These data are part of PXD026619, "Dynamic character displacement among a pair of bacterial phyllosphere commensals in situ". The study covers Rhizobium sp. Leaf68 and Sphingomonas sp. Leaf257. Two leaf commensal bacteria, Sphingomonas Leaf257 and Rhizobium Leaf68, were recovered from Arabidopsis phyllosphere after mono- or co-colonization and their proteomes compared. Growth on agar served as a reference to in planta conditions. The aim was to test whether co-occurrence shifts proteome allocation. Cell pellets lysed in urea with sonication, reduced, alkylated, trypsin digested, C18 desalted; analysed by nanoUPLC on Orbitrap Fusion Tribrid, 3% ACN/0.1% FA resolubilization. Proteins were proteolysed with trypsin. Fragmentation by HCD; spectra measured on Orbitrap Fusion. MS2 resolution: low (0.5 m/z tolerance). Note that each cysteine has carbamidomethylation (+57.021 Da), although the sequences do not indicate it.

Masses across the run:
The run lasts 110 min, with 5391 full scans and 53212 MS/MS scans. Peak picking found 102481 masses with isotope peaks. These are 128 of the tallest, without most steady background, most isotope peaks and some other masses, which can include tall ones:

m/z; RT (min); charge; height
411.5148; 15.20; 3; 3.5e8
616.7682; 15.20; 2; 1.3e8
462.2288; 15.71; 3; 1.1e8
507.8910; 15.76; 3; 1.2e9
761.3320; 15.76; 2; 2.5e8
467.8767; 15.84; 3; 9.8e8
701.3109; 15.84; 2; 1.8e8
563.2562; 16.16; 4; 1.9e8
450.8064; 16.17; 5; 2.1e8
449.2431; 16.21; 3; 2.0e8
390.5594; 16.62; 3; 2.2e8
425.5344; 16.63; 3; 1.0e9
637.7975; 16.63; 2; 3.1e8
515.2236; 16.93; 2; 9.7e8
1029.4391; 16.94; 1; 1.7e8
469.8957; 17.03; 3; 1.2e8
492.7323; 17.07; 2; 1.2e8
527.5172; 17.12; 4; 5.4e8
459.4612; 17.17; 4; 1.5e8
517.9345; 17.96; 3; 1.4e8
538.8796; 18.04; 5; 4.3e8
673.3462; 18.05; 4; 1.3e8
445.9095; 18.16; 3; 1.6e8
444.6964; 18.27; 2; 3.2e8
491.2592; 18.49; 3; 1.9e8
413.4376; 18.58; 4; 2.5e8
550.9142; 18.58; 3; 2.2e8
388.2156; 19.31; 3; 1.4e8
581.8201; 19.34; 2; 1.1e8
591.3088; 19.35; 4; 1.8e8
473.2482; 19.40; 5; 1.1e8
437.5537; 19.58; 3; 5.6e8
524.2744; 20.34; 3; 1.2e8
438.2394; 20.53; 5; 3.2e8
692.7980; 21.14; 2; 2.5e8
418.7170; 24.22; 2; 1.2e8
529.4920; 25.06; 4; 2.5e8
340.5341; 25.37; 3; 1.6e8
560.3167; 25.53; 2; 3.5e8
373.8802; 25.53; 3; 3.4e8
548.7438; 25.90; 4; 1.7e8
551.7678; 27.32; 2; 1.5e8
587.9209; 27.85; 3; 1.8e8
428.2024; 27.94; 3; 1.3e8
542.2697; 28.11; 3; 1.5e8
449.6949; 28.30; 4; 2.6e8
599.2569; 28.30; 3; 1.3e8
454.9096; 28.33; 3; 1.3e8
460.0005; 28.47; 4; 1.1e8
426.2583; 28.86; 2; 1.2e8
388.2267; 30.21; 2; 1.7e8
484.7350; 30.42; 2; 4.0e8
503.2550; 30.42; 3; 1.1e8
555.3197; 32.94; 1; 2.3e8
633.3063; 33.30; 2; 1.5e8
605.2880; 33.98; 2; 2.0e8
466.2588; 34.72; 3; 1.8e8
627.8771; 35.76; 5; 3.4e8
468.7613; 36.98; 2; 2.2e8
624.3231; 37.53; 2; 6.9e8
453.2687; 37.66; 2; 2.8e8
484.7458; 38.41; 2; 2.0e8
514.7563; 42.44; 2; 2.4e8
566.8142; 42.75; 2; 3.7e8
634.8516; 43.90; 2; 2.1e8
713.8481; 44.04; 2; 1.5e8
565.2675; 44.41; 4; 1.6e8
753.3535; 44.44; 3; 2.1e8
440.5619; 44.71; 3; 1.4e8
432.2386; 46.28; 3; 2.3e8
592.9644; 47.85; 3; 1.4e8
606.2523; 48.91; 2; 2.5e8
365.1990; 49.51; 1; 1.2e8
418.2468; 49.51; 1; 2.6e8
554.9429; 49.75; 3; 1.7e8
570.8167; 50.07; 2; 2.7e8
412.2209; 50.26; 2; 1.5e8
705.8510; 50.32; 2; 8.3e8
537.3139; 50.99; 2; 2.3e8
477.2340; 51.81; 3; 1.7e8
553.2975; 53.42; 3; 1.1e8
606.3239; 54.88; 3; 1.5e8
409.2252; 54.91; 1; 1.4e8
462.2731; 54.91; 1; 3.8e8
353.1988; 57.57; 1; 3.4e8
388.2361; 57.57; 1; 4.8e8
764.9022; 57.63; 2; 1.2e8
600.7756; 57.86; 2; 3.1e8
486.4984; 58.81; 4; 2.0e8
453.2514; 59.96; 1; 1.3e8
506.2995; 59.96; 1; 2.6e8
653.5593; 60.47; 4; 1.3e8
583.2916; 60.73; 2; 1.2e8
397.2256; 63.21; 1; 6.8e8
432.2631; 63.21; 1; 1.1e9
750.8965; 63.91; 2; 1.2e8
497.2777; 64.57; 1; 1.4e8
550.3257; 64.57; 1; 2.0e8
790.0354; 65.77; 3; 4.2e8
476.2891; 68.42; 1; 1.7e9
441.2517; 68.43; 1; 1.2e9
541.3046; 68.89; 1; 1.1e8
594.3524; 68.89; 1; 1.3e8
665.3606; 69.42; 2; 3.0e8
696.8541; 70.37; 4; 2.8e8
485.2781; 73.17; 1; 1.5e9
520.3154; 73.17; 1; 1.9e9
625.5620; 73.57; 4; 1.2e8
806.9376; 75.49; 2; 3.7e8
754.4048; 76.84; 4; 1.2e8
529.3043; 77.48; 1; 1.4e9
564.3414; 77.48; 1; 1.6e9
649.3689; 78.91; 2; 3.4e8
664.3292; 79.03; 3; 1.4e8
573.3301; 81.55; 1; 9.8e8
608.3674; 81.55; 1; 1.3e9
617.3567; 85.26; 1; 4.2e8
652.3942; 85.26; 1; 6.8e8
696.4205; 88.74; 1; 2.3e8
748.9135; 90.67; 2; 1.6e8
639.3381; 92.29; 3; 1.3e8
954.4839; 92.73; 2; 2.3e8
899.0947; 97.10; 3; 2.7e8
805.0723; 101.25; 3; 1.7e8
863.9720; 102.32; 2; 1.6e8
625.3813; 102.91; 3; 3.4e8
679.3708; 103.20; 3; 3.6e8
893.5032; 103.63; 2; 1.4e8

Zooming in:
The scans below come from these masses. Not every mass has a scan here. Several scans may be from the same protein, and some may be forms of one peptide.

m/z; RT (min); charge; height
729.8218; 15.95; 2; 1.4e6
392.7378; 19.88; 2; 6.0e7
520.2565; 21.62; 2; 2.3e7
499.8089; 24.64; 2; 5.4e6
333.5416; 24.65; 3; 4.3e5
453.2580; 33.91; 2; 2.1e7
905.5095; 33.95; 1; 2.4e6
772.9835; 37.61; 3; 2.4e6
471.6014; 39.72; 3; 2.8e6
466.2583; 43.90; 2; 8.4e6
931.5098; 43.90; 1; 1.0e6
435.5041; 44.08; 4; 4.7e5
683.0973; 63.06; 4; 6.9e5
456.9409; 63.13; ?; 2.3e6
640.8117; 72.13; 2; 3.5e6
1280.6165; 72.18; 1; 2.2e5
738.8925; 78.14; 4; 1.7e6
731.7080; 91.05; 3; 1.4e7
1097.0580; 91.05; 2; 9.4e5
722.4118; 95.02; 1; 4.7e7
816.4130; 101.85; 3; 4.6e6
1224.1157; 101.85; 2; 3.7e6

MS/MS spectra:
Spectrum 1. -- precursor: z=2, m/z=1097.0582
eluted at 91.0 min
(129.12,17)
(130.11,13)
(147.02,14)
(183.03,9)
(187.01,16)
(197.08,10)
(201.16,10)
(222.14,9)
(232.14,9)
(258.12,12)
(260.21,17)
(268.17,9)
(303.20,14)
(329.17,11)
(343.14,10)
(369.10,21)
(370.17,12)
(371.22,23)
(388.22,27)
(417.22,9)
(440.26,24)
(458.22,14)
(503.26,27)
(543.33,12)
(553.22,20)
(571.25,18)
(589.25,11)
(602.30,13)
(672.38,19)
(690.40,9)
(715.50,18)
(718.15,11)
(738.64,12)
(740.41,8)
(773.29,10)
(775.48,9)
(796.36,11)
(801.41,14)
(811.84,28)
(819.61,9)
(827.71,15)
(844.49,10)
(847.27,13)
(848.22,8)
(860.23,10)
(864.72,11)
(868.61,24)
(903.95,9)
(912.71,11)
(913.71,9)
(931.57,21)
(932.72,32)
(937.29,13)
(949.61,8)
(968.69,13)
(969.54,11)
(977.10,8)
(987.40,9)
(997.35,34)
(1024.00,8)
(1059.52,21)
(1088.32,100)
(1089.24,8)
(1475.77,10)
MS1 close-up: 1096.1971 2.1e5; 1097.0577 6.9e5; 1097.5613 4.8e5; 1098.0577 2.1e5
Assignments: y1+ +K 147.02, y2+ +I 260.21, y3+ +Q 388.22, y4+ +D 503.26, y5+ +V 602.30, y6+ +L 715.50, y8+ +TD 931.57, y9+ +K 1059.52, y12+ +TWE 1475.77, y12++ 738.64, y13++ +F 811.84, y14++ +L 868.61, y16++ +GA 932.72, y17++ +E 997.35, b2+ +EA 201.16, b5+ +EGA 458.22, b6+ +L 571.25, b7+ +F 718.15, b8+ +T 819.61, y1-H2O+ 129.12, y3-NH3+ 371.22, b2-H2O+ 183.03, b4-H2O+ 369.10, b5-H2O+ 440.26, b6-H2O+ 553.22, b8-H2O+ 801.41, b9-H2O+ 987.40, a6+ 543.33, a7+ 690.40, precursor-H2O++ 1088.32
Putative peptide: EAEGALFTWEKTDLVDQIK
Estimated probability: 99%
Also possible: none
Source protein: S-adenosylmethionine synthase (metK, A0ABU5LQD6, Sphingomonas sanguinis)

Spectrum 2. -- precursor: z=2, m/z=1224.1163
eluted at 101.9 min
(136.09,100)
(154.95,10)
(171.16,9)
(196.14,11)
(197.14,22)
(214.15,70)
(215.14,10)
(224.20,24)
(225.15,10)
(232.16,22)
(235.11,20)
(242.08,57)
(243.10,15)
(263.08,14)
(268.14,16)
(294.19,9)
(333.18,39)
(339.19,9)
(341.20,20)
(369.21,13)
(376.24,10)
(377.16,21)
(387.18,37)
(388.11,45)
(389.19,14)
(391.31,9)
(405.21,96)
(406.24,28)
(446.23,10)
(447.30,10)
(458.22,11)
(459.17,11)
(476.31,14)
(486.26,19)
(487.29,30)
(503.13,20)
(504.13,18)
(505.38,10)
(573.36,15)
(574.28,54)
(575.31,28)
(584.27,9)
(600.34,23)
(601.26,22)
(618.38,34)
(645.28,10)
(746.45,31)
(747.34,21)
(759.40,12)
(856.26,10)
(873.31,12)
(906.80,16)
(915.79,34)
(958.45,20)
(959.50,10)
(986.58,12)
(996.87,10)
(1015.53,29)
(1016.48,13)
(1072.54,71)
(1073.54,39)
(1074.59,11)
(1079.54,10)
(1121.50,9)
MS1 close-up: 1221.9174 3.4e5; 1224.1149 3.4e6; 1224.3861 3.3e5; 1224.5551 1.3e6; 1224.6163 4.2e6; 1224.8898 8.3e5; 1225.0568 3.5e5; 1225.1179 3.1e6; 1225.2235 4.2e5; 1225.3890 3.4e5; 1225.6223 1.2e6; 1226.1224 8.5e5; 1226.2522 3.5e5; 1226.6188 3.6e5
Assignments: y2+ +GR 232.16, y3+ +T 333.18, y4+ +L 446.23, y6+ +AG 574.28, y8+ +GD 746.45, y10+ +PD 958.45, y11+ +G 1015.53, y12+ +G 1072.54, y19++ 915.79, b2+ +QI 242.08, b3+ +Y 405.21, b5+ +VN 618.38, b8+ +PTG 873.31, b9+ +L 986.58, b2-H2O+ 224.20, b3-H2O+ 387.18, b3-NH3+ 388.11, b4-NH3+ 487.29, b5-H2O+ 600.34, a3+ 377.16, a4+ 476.31, a2+ or y2-H2O+ 214.15, b4-H2O+ or y5-NH3+ 486.26, immonium Y 136.09, b3-NH3+ iso1 389.19, b3+ iso1 406.24, y10+ iso1 959.50, y11+ iso1 1016.48, y12+ iso1 1073.54
Putative peptide: QIYVNPTGLFEIGGPDGDAGLTGR
Estimated probability: 99%
Also possible: none
Source protein: S-adenosylmethionine synthase (metK, A0ABU5LQD6, Sphingomonas sanguinis)

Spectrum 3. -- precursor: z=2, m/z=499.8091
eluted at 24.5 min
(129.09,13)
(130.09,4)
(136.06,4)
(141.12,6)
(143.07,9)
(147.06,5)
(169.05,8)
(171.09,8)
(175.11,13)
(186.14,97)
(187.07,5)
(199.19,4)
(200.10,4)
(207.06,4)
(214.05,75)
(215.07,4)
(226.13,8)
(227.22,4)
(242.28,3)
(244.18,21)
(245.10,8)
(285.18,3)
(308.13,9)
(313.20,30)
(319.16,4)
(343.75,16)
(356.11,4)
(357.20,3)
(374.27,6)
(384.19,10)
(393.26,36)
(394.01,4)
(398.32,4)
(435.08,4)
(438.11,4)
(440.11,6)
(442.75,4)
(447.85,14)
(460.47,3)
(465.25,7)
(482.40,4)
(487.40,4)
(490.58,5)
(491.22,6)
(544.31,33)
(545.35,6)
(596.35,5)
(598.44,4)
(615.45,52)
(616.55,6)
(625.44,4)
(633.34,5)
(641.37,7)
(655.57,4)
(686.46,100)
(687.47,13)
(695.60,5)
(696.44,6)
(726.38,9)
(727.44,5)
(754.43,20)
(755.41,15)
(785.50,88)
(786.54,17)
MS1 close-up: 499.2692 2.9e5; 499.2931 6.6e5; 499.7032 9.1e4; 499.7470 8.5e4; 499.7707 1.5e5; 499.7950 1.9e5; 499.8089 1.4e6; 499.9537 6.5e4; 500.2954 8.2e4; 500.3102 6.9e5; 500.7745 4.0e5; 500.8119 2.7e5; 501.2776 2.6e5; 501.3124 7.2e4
Assignments: y1+ +R 175.11, y3+ +AK 374.27, y4+ +L 487.40, y5+ +G 544.31, y6+ +A 615.45, y6++ 308.13, y7+ +A 686.46, y7++ 343.75, y8+ +V 785.50, y8++ 393.26, b2+ +NV 214.05, b3+ +V 313.20, b4+ +A 384.19, b7+ +AGL 625.44, b8+ +A 696.44, y6-NH3+ 598.44, a2+ 186.14, y5+ iso1 545.35, y6+ iso1 616.55, y7+ iso1 687.47, y8+ iso1 786.54
Putative peptide: NVVAAGLAKR
Estimated probability: 99%
Also possible: none
Source protein: S-adenosylmethionine synthase (metK, A0ABU5LQD6, Sphingomonas sanguinis)

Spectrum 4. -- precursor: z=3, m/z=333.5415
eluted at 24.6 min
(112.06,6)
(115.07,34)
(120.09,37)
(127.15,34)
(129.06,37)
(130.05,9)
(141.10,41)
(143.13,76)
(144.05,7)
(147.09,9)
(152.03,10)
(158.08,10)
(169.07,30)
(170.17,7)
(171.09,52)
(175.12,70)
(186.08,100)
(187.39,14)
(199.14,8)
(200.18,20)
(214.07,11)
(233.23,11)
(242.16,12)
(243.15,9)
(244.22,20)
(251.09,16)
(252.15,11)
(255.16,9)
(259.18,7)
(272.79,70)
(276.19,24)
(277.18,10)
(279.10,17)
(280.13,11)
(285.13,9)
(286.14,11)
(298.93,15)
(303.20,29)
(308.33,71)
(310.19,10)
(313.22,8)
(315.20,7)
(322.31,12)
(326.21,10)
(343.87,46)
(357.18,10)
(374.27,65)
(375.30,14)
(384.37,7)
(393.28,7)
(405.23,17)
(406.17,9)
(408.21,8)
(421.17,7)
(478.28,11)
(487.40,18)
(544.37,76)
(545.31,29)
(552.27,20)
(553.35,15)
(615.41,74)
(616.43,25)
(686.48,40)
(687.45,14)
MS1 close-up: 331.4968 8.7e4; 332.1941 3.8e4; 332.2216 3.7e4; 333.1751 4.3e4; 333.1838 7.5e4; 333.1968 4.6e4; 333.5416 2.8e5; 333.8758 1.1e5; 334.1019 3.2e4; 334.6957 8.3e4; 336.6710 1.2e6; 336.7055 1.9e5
The same neutral mass as scan 3, at another charge and at about the same time. Recurring here: that scan's y3+, y4+, y5+, y6+, y6++, y7+, y7++ and y8++.
Assignments: y1+ +R 175.12, y2+ +K 303.20, y3+ +A 374.27, y4+ +L 487.40, y4++ 244.22, y5+ +G 544.37, y5++ 272.79, y6+ +A 615.41, y6++ 308.33, y7+ +A 686.48, y7++ 343.87, y8++ +V 393.28, b2+ +NV 214.07, b3+ +V 313.22, y1-NH3+ 158.08, a2+ 186.08, a3+ or y2-H2O+ 285.13, y3+ iso1 375.30, y5+ iso1 545.31, y6+ iso1 616.43, y7+ iso1 687.45
Putative peptide: NVVAAGLAKR
Estimated probability: 99%
Also possible: none
Source protein: S-adenosylmethionine synthase (metK, A0ABU5LQD6, Sphingomonas sanguinis)

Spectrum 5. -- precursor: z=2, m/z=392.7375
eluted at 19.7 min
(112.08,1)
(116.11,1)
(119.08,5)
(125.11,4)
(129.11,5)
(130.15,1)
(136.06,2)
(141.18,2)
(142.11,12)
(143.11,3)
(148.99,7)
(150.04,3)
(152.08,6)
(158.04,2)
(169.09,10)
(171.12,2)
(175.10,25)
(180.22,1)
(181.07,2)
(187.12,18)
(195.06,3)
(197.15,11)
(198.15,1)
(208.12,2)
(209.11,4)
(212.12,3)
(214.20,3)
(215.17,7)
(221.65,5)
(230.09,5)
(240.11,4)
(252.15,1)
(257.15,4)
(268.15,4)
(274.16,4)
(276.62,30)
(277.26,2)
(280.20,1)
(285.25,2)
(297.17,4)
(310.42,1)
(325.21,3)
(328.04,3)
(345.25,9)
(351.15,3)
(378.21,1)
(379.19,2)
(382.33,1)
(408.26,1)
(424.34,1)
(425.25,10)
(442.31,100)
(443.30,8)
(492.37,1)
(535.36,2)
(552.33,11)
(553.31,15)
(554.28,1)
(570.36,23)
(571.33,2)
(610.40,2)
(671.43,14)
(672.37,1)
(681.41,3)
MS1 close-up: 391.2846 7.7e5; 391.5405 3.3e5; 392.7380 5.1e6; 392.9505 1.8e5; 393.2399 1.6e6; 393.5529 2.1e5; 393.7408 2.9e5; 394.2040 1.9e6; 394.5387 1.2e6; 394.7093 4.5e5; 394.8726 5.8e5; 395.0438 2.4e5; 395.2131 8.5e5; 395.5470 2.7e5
Assignments: y1+ +R 175.10, y3+ +LG 345.25, y4+ +P 442.31, y4++ 221.65, y6+ +AG 570.36, b6+ 553.31, b7+ +G 610.40, y1-NH3+ 158.04, y2-H2O+ 214.20, y4-NH3+ 425.25, y6-H2O+ 552.33, b2-H2O+ 197.15, b3-H2O+ 268.15, b4-H2O+ 325.21, b6-H2O+ 535.36, a2+ 187.12, y4+ iso1 443.30, b6+ iso1 554.28, y6+ iso1 571.33
Putative peptide: TLAGPLGR
Estimated probability: 40%
Also possible: LTAGPAVR, 30%

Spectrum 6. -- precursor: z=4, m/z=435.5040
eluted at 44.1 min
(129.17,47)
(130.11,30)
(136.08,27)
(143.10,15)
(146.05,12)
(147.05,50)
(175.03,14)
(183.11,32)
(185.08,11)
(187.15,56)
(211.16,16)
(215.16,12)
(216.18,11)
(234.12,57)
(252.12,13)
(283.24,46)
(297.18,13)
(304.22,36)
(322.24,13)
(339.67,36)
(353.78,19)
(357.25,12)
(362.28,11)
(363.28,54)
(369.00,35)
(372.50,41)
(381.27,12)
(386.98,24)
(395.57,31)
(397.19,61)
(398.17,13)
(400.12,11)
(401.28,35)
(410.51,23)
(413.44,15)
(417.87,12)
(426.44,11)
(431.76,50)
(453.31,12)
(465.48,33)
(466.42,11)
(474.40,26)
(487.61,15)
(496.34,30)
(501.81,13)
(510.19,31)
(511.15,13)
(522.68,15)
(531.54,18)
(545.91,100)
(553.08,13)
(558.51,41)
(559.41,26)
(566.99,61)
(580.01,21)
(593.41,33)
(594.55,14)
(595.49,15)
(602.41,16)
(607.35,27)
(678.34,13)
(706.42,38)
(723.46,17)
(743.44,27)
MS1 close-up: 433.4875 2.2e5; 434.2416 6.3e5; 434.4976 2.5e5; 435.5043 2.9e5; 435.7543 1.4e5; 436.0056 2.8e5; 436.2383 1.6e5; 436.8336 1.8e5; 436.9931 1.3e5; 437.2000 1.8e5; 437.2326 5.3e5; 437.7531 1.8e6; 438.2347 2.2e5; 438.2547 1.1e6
Assignments: y1+ +K 147.05, y2+ +S 234.12, y3+ +Y 397.19, y4+ +I 510.19, y5+ +P 607.35, y6+ +A 678.34, y8++ +LN 453.31, b5+ 593.41, b5++ 297.18, b6+ +L 706.42, b6++ 353.78, b7++ +K 417.87, b8++ +L 474.40, b9++ +N 531.54, b10++ +A 566.99, a2+ 143.10, immonium Y 136.08, y3+ iso1 398.17, y4+ iso1 511.15, b5+ iso1 594.55
Putative peptide: GIREHLKLNAPIYSK
Estimated probability: 99%
Also possible: none
Source protein: S-adenosylmethionine synthase (metK, A0ABU5LQD6, Sphingomonas sanguinis)

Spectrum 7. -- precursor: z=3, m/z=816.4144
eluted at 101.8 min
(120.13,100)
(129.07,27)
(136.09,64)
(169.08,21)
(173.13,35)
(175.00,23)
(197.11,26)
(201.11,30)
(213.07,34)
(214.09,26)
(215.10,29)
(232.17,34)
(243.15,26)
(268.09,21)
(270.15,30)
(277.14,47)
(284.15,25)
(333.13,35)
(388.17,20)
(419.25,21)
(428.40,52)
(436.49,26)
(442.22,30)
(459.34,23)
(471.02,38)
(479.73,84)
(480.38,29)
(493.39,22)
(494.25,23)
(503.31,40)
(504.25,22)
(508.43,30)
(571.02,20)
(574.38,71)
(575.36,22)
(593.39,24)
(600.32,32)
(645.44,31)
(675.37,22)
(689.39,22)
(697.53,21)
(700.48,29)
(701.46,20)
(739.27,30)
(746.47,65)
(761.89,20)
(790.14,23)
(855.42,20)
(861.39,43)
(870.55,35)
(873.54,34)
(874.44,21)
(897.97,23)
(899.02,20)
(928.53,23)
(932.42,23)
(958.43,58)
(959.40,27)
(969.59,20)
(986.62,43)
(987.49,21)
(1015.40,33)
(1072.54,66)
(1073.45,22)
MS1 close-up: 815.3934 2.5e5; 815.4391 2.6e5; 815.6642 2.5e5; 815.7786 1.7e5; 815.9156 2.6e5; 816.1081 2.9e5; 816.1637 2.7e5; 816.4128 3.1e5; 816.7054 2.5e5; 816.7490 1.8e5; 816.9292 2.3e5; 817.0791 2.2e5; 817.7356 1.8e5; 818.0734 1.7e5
Same neutral mass as scan 2, in a different charge state and at about the same time. Shared peaks include scan 2's b9+, y2+, y3+, y6+, y8+, y10+, y11+ and y12+.
Assignments: y1+ +R 175.00, y2+ +G 232.17, y3+ +T 333.13, y5+ +GL 503.31, y6+ +A 574.38, y7+ +D 689.39, y8+ +G 746.47, y9+ +D 861.39, y10+ +P 958.43, y10++ 479.73, y11+ +G 1015.40, y11++ 508.43, y12+ +G 1072.54, y13++ +I 593.39, b8+ 873.54, b9+ +L 986.62, y2-NH3+ 215.10, b3-NH3+ 388.17, b5-H2O+ 600.32, b8-H2O+ 855.42, b9-NH3+ 969.59, b18-H2O++ 928.53, immonium F 120.13, immonium Y 136.09, y6+ iso1 575.36, b8+ iso1 874.44, y10+ iso1 959.40, b9+ iso1 987.49, y12+ iso1 1073.45
Putative peptide: QIYVNPTGLFEIGGPDGDAGLTGR
Estimated probability: 99%
Also possible: none
Source protein: S-adenosylmethionine synthase (metK, A0ABU5LQD6, Sphingomonas sanguinis)

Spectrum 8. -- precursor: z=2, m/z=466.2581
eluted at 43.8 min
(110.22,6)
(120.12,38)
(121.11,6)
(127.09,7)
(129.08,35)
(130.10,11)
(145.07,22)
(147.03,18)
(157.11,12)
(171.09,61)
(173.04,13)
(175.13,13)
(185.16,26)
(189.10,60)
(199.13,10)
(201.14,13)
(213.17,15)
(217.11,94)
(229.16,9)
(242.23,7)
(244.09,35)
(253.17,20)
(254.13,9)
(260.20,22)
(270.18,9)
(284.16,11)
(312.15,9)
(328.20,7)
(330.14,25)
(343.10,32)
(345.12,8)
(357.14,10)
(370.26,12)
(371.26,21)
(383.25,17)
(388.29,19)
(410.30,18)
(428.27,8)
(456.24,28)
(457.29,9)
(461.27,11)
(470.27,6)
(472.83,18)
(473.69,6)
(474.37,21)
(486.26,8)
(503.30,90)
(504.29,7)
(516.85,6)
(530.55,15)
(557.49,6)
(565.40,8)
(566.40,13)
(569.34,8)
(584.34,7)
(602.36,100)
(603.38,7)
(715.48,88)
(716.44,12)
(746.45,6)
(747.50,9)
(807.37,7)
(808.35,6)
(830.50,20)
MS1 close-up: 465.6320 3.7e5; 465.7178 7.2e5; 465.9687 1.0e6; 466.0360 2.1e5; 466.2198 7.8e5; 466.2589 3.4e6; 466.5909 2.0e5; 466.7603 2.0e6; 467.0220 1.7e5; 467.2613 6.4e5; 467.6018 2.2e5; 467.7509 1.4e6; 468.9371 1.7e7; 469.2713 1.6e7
Against scan 1, this peptide measures about 1261.60 Da lighter. The peaks in common include scan 1's y1+, y2+, y3+, y4+, y5+ and y6+.
Assignments: y1+ +K 147.03, y2+ +I 260.20, y3+ +Q 388.29, y4+ +D 503.30, y5+ +V 602.36, y6+ +L 715.48, y7+ +D 830.50, b2+ +TD 217.11, b3+ +L 330.14, y1-H2O+ 129.08, y2-H2O+ 242.23, y3-H2O+ 370.26, y3-NH3+ 371.26, y4-NH3+ 486.26, y5-H2O+ 584.34, b2-H2O+ 199.13, b3-H2O+ 312.15, a2+ 189.10, y4+ iso1 504.29, y5+ iso1 603.38, y6+ iso1 716.44
Putative peptide: TDLVDQIK
Estimated probability: 99%
Also possible: none
Source protein: S-adenosylmethionine synthase (metK, A0ABU5LQD6, Sphingomonas sanguinis)

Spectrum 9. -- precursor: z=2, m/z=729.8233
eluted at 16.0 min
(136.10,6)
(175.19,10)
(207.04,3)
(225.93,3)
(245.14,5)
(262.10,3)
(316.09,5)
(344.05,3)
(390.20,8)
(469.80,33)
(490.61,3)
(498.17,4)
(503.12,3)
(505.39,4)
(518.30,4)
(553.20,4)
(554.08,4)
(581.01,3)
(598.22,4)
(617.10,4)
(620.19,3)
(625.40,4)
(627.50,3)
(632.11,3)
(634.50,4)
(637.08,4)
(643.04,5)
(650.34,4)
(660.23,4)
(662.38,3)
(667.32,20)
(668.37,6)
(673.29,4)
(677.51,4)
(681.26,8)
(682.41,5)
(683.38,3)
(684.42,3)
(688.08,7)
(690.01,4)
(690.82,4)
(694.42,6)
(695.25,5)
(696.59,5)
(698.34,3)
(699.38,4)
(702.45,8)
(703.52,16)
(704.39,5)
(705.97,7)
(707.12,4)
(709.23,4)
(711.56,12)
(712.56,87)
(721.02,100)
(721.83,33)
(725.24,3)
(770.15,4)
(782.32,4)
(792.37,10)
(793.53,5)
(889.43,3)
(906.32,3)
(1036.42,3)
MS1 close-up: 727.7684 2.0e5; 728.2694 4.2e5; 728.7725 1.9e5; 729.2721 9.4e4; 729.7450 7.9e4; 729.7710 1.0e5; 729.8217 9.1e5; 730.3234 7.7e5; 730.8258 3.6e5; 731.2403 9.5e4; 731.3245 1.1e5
Assignments: none made
Putative peptide: no peptide assigned

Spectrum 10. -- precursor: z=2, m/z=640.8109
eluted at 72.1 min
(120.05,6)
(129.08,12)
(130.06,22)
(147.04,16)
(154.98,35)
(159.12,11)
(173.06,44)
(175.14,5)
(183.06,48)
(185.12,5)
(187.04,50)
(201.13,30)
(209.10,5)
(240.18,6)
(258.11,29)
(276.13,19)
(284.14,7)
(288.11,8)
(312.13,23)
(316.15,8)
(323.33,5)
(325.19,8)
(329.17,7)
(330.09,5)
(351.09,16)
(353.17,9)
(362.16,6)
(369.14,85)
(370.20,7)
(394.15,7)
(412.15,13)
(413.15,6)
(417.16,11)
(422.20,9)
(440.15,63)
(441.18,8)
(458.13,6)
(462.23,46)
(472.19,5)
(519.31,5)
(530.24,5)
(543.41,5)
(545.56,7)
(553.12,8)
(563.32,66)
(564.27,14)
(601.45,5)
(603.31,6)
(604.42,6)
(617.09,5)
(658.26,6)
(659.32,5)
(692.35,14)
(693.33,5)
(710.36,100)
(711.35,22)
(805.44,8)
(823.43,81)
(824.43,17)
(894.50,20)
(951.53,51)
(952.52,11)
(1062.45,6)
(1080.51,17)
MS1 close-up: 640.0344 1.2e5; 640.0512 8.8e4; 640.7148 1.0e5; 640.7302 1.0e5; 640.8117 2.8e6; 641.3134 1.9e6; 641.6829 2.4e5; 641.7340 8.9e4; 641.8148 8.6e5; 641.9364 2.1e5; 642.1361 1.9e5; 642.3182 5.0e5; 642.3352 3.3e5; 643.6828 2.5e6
Compared with scan 1, the neutral mass is about 912.49 Da lighter. The peaks in common include scan 1's b2+, b5+ and y1+. Shifted by that mass, divided by the ion's charge: scan 1's y12+ to 563.32 (y4+ here), y14++ to 412.15 (y6++ here).
Assignments: y1+ +K 147.04, y2+ +E 276.13, y3+ +W 462.23, y4+ +T 563.32, y5+ +F 710.36, y6+ +L 823.43, y6++ 412.15, y7+ +A 894.50, y8+ +G 951.53, y9+ +E 1080.51, b2+ +EA 201.13, b3+ +E 330.09, b5+ +GA 458.13, y1-H2O+ 129.08, y1-NH3+ 130.06, y2-H2O+ 258.11, y5-H2O+ 692.35, y6-H2O+ 805.44, y9-H2O+ 1062.45, b2-H2O+ 183.06, b3-H2O+ 312.13, b4-H2O+ 369.14, b5-H2O+ 440.15, a2+ 173.06, immonium F 120.05, immonium W 159.12, b4-H2O+ iso1 370.20, b5-H2O+ iso1 441.18, y4+ iso1 564.27, y5+ iso1 711.35, y6+ iso1 824.43, y8+ iso1 952.52
Putative peptide: EAEGALFTWEK
Estimated probability: 99%
Also possible: none
Source protein: S-adenosylmethionine synthase (metK, A0ABU5LQD6, Sphingomonas sanguinis)

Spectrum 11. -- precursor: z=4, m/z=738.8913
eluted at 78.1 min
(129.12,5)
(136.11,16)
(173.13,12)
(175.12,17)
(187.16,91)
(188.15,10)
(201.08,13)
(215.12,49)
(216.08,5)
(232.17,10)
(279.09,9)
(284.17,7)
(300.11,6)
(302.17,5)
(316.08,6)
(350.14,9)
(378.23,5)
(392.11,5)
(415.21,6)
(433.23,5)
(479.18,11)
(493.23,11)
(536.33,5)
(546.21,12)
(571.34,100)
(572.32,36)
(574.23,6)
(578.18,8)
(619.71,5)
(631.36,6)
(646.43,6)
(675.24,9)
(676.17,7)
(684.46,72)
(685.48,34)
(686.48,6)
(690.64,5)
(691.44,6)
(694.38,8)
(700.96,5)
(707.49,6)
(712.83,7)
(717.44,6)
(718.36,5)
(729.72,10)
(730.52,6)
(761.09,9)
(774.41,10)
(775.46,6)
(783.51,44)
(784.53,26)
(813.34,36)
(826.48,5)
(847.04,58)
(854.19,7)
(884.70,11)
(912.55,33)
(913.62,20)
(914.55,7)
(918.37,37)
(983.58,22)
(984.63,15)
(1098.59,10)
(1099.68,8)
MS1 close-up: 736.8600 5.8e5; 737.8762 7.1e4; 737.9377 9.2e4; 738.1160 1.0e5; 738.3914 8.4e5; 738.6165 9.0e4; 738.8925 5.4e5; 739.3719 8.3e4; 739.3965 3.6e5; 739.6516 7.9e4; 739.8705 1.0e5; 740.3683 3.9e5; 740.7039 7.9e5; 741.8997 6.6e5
Assignments: none made
Putative peptide: no peptide assigned

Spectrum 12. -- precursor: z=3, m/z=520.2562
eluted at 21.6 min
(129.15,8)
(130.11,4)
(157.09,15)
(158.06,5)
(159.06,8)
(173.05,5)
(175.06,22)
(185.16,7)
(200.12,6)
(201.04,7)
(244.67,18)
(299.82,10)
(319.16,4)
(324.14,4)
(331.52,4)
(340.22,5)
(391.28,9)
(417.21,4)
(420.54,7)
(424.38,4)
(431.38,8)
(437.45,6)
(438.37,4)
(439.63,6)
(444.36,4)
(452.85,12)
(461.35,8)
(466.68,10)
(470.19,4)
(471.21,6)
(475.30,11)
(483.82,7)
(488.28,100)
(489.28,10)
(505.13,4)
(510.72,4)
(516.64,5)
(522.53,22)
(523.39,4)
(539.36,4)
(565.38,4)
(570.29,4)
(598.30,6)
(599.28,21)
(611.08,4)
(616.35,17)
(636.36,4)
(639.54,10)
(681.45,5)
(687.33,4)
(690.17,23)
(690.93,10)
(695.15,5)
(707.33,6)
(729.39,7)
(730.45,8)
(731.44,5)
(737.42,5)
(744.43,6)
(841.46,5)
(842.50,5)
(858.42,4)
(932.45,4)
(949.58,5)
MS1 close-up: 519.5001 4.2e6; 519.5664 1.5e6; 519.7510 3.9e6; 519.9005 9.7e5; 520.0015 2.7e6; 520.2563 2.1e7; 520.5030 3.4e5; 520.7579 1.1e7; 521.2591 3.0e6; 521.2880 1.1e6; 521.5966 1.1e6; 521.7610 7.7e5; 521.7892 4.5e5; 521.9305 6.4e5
Assignments: none made
Putative peptide: no confident match

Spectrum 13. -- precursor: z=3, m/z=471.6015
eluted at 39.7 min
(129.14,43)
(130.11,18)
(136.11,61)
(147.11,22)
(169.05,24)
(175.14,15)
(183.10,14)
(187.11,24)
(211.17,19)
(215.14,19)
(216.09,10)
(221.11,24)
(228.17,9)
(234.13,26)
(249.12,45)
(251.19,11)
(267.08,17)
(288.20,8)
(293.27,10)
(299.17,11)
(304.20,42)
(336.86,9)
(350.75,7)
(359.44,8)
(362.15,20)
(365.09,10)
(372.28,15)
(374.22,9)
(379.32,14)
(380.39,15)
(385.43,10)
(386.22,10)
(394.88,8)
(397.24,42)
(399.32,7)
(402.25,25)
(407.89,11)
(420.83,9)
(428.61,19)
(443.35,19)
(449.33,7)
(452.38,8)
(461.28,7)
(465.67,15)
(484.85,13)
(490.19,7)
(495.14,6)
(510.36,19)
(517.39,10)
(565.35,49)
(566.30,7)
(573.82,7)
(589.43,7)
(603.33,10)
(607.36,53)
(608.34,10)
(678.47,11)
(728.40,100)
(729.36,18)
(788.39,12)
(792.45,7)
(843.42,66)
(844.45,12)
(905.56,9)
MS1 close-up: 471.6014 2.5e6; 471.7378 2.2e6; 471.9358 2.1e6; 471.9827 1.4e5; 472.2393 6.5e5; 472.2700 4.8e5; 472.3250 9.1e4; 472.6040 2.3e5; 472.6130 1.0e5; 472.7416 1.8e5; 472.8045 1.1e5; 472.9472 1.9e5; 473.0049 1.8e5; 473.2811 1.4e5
Relative to scan 6, this peptide measures about 326.20 Da lighter. The peaks in common include that scan's y1+, y2+, y3+, y4+, y5+ and y6+. Shifted by that mass: that scan's b5+ to 267.08 (b2+ here).
Assignments: y1+ +K 147.11, y2+ +S 234.13, y3+ +Y 397.24, y4+ +I 510.36, y5+ +P 607.36, y5++ 304.20, y6+ +A 678.47, y7+ +N 792.45, y8+ +L 905.56, y9++ +K 517.39, y10++ +L 573.82, b2+ +EH 267.08, b8++ 452.38, y1-H2O+ 129.14, y5-H2O+ 589.43, b2-H2O+ 249.12, b3-H2O+ 362.15, b4-H2O+ 490.19, b5-H2O+ 603.33, b6-H2O++ 359.44, b7-H2O++ 394.88, b8-H2O++ 443.35, precursor-H2O+++ 465.67, immonium Y 136.11, y5+ iso1 608.34
Putative peptide: EHLKLNAPIYSK
Estimated probability: 99%
Also possible: none
Source protein: S-adenosylmethionine synthase (metK, A0ABU5LQD6, Sphingomonas sanguinis)

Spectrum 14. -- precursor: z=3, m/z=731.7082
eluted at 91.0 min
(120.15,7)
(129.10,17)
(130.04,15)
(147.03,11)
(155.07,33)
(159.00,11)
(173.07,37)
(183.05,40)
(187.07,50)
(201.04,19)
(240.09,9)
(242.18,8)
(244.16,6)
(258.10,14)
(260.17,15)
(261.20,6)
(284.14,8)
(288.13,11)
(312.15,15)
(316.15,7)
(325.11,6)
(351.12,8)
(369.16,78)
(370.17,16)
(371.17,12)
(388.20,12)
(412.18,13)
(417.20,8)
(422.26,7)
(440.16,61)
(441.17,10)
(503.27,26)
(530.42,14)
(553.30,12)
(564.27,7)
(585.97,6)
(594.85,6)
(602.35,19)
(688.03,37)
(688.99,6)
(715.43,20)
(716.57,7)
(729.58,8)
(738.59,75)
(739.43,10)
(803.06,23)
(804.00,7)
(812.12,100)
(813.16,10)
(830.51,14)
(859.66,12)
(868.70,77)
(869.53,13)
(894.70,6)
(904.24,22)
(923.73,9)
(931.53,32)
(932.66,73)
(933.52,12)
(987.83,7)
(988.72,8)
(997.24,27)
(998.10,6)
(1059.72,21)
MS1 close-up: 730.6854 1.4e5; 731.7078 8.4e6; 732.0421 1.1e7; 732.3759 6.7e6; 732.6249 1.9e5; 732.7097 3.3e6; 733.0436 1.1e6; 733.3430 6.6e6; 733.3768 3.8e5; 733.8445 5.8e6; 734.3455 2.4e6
Same neutral mass as scan 1, in a different charge state and at about the same time. The peaks in common include scan 1's y6+, y8+, y9+, y12++, y13++, y14++, y16++ and y17++.
Assignments: y1+ +K 147.03, y2+ +I 260.17, y3+ +Q 388.20, y4+ +D 503.27, y5+ +V 602.35, y6+ +L 715.43, y7+ +D 830.51, y8+ +T 931.53, y9+ +K 1059.72, y9++ 530.42, y10++ +E 594.85, y11++ +W 688.03, y12++ +T 738.59, y13++ +F 812.12, y14++ +L 868.70, y15++ +A 904.24, y16++ +G 932.66, y17++ +E 997.24, b2+ +EA 201.04, y1-H2O+ 129.10, y2-H2O+ 242.18, y10-H2O++ 585.97, y12-H2O++ 729.58, y13-H2O++ 803.06, y14-H2O++ 859.66, b2-H2O+ 183.05, b3-H2O+ 312.15, b4-H2O+ 369.16, b5-H2O+ 440.16, b6-H2O+ 553.30, a2+ 173.07, immonium F 120.15, immonium W 159.00, b4-H2O+ iso1 370.17, b5-H2O+ iso1 441.17, y6+ iso1 716.57
Putative peptide: EAEGALFTWEKTDLVDQIK
Estimated probability: 99%
Also possible: none
Source protein: S-adenosylmethionine synthase (metK, A0ABU5LQD6, Sphingomonas sanguinis)

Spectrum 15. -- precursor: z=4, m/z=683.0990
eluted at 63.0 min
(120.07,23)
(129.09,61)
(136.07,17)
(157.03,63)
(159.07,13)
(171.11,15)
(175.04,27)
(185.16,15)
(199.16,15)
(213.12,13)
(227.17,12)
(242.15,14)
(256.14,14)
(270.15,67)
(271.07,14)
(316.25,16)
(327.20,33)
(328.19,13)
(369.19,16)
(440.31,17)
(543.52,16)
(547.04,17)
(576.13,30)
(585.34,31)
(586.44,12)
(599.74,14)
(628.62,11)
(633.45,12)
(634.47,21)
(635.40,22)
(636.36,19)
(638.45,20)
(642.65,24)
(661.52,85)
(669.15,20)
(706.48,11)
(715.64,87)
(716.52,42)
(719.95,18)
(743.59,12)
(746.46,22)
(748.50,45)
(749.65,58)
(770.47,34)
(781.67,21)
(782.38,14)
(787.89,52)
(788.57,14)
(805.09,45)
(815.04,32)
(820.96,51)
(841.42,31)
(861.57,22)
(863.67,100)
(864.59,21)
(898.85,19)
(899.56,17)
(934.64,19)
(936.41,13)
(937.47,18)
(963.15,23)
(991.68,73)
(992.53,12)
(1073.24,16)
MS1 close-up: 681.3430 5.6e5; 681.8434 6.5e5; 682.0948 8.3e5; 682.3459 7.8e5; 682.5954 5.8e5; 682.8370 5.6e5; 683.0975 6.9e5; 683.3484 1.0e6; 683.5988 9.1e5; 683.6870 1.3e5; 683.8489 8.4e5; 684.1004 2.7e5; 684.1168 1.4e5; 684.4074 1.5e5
Assignments: y1+ +R 175.04, y15++ 746.46, y16++ +H 815.04, y17++ +P 863.67, y17+++ 576.13, y18++ +A 898.85, y18+++ 599.74, y19++ +A 934.64, y20++ +G 963.15, y21++ +G 991.68, y21+++ 661.52, y22++ +Y 1073.24, y23+++ +T 749.65, y24+++ +D 787.89, y25+++ +V 820.96, b1+ +[+43.0058]-I 157.03, b2+ +I 270.15, b3+ +V 369.19, b5+ +DT 585.34, b6+ +Y 748.50, a1+ 129.09, a2+ 242.15, y6+ or y22+++ 715.64, immonium F 120.07, immonium Y 136.07, b5+ iso1 586.44
Putative peptide: [+43.0058]-IIVDTYGGAAPHGGGAFSGKDPTKVDR
Estimated probability: 85%
Also possible: none
Source protein: S-adenosylmethionine synthase (metK, A0ABU5LQD6, Sphingomonas sanguinis)

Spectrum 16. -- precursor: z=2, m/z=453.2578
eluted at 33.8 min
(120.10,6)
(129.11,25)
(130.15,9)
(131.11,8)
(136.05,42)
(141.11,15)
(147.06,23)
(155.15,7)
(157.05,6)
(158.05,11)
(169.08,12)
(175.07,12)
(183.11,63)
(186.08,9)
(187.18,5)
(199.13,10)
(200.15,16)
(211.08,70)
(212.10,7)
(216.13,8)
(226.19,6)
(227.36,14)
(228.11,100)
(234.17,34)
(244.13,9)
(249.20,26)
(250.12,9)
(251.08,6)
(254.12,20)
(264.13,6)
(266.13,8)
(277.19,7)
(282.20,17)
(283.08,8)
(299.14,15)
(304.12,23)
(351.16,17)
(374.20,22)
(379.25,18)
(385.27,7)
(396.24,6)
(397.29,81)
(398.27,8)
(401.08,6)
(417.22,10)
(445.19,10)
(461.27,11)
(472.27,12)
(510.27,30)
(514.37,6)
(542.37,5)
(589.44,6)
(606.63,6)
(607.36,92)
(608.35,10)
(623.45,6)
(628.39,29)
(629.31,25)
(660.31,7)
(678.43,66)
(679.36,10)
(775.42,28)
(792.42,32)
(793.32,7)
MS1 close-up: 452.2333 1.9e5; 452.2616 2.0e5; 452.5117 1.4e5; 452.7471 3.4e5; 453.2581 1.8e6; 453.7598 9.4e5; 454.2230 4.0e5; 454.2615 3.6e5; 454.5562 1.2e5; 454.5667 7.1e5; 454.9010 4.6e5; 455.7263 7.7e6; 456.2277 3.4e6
Compared with scan 13, this peptide measures about 507.28 Da lighter. Shared peaks include that scan's y1+, y2+, y3+, y4+, y5+, y6+ and y7+.
Assignments: y1+ +K 147.06, y2+ +S 234.17, y3+ +Y 397.29, y4+ +I 510.27, y5+ +P 607.36, y6+ +A 678.43, y7+ +N 792.42, b2+ +LN 228.11, b3+ +A 299.14, b4+ +P 396.24, y1-H2O+ 129.11, y2-H2O+ 216.13, y5-H2O+ 589.44, y6-H2O+ 660.31, y7-NH3+ 775.42, b2-NH3+ 211.08, b3-NH3+ 282.20, a2+ 200.15, b4-NH3+ or y3-H2O+ 379.25, immonium Y 136.05, y3+ iso1 398.27, y5+ iso1 608.35, y6+ iso1 679.36, y7+ iso1 793.32
Putative peptide: LNAPIYSK
Estimated probability: 99%
Also possible: none
Source protein: S-adenosylmethionine synthase (metK, A0ABU5LQD6, Sphingomonas sanguinis)

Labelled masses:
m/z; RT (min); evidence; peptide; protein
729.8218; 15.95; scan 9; no label; -
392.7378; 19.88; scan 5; TLAGPLGR (only a guess); -
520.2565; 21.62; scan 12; no label; -
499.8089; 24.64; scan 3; NVVAAGLAKR; metK
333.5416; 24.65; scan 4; NVVAAGLAKR; metK
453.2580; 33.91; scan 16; LNAPIYSK; metK
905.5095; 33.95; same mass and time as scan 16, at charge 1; LNAPIYSK; metK
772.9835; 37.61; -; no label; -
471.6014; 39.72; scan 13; EHLKLNAPIYSK; metK
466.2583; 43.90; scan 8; TDLVDQIK; metK
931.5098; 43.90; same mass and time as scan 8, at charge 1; TDLVDQIK; metK
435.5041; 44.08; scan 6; GIREHLKLNAPIYSK; metK
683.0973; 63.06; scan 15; [+43.0058]-IIVDTYGGAAPHGGGAFSGKDPTKVDR; metK
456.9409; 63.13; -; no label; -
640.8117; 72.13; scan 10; EAEGALFTWEK; metK
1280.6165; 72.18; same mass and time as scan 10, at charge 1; EAEGALFTWEK; metK
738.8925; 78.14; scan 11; no label; -
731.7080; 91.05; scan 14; EAEGALFTWEKTDLVDQIK; metK
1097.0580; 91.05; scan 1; EAEGALFTWEKTDLVDQIK; metK
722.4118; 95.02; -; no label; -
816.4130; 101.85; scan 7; QIYVNPTGLFEIGGPDGDAGLTGR; metK
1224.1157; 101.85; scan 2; QIYVNPTGLFEIGGPDGDAGLTGR; metK

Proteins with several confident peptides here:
- Scans 1, 2, 3, 4, 6, 7, 8, 10, 13, 14, 15 and 16: 9 peptides of S-adenosylmethionine synthase (metK, A0ABU5LQD6, Sphingomonas sanguinis). These scans cover residues 235-258, 260-286, 298-307, 353-367 and 377-395 of its 399 residues.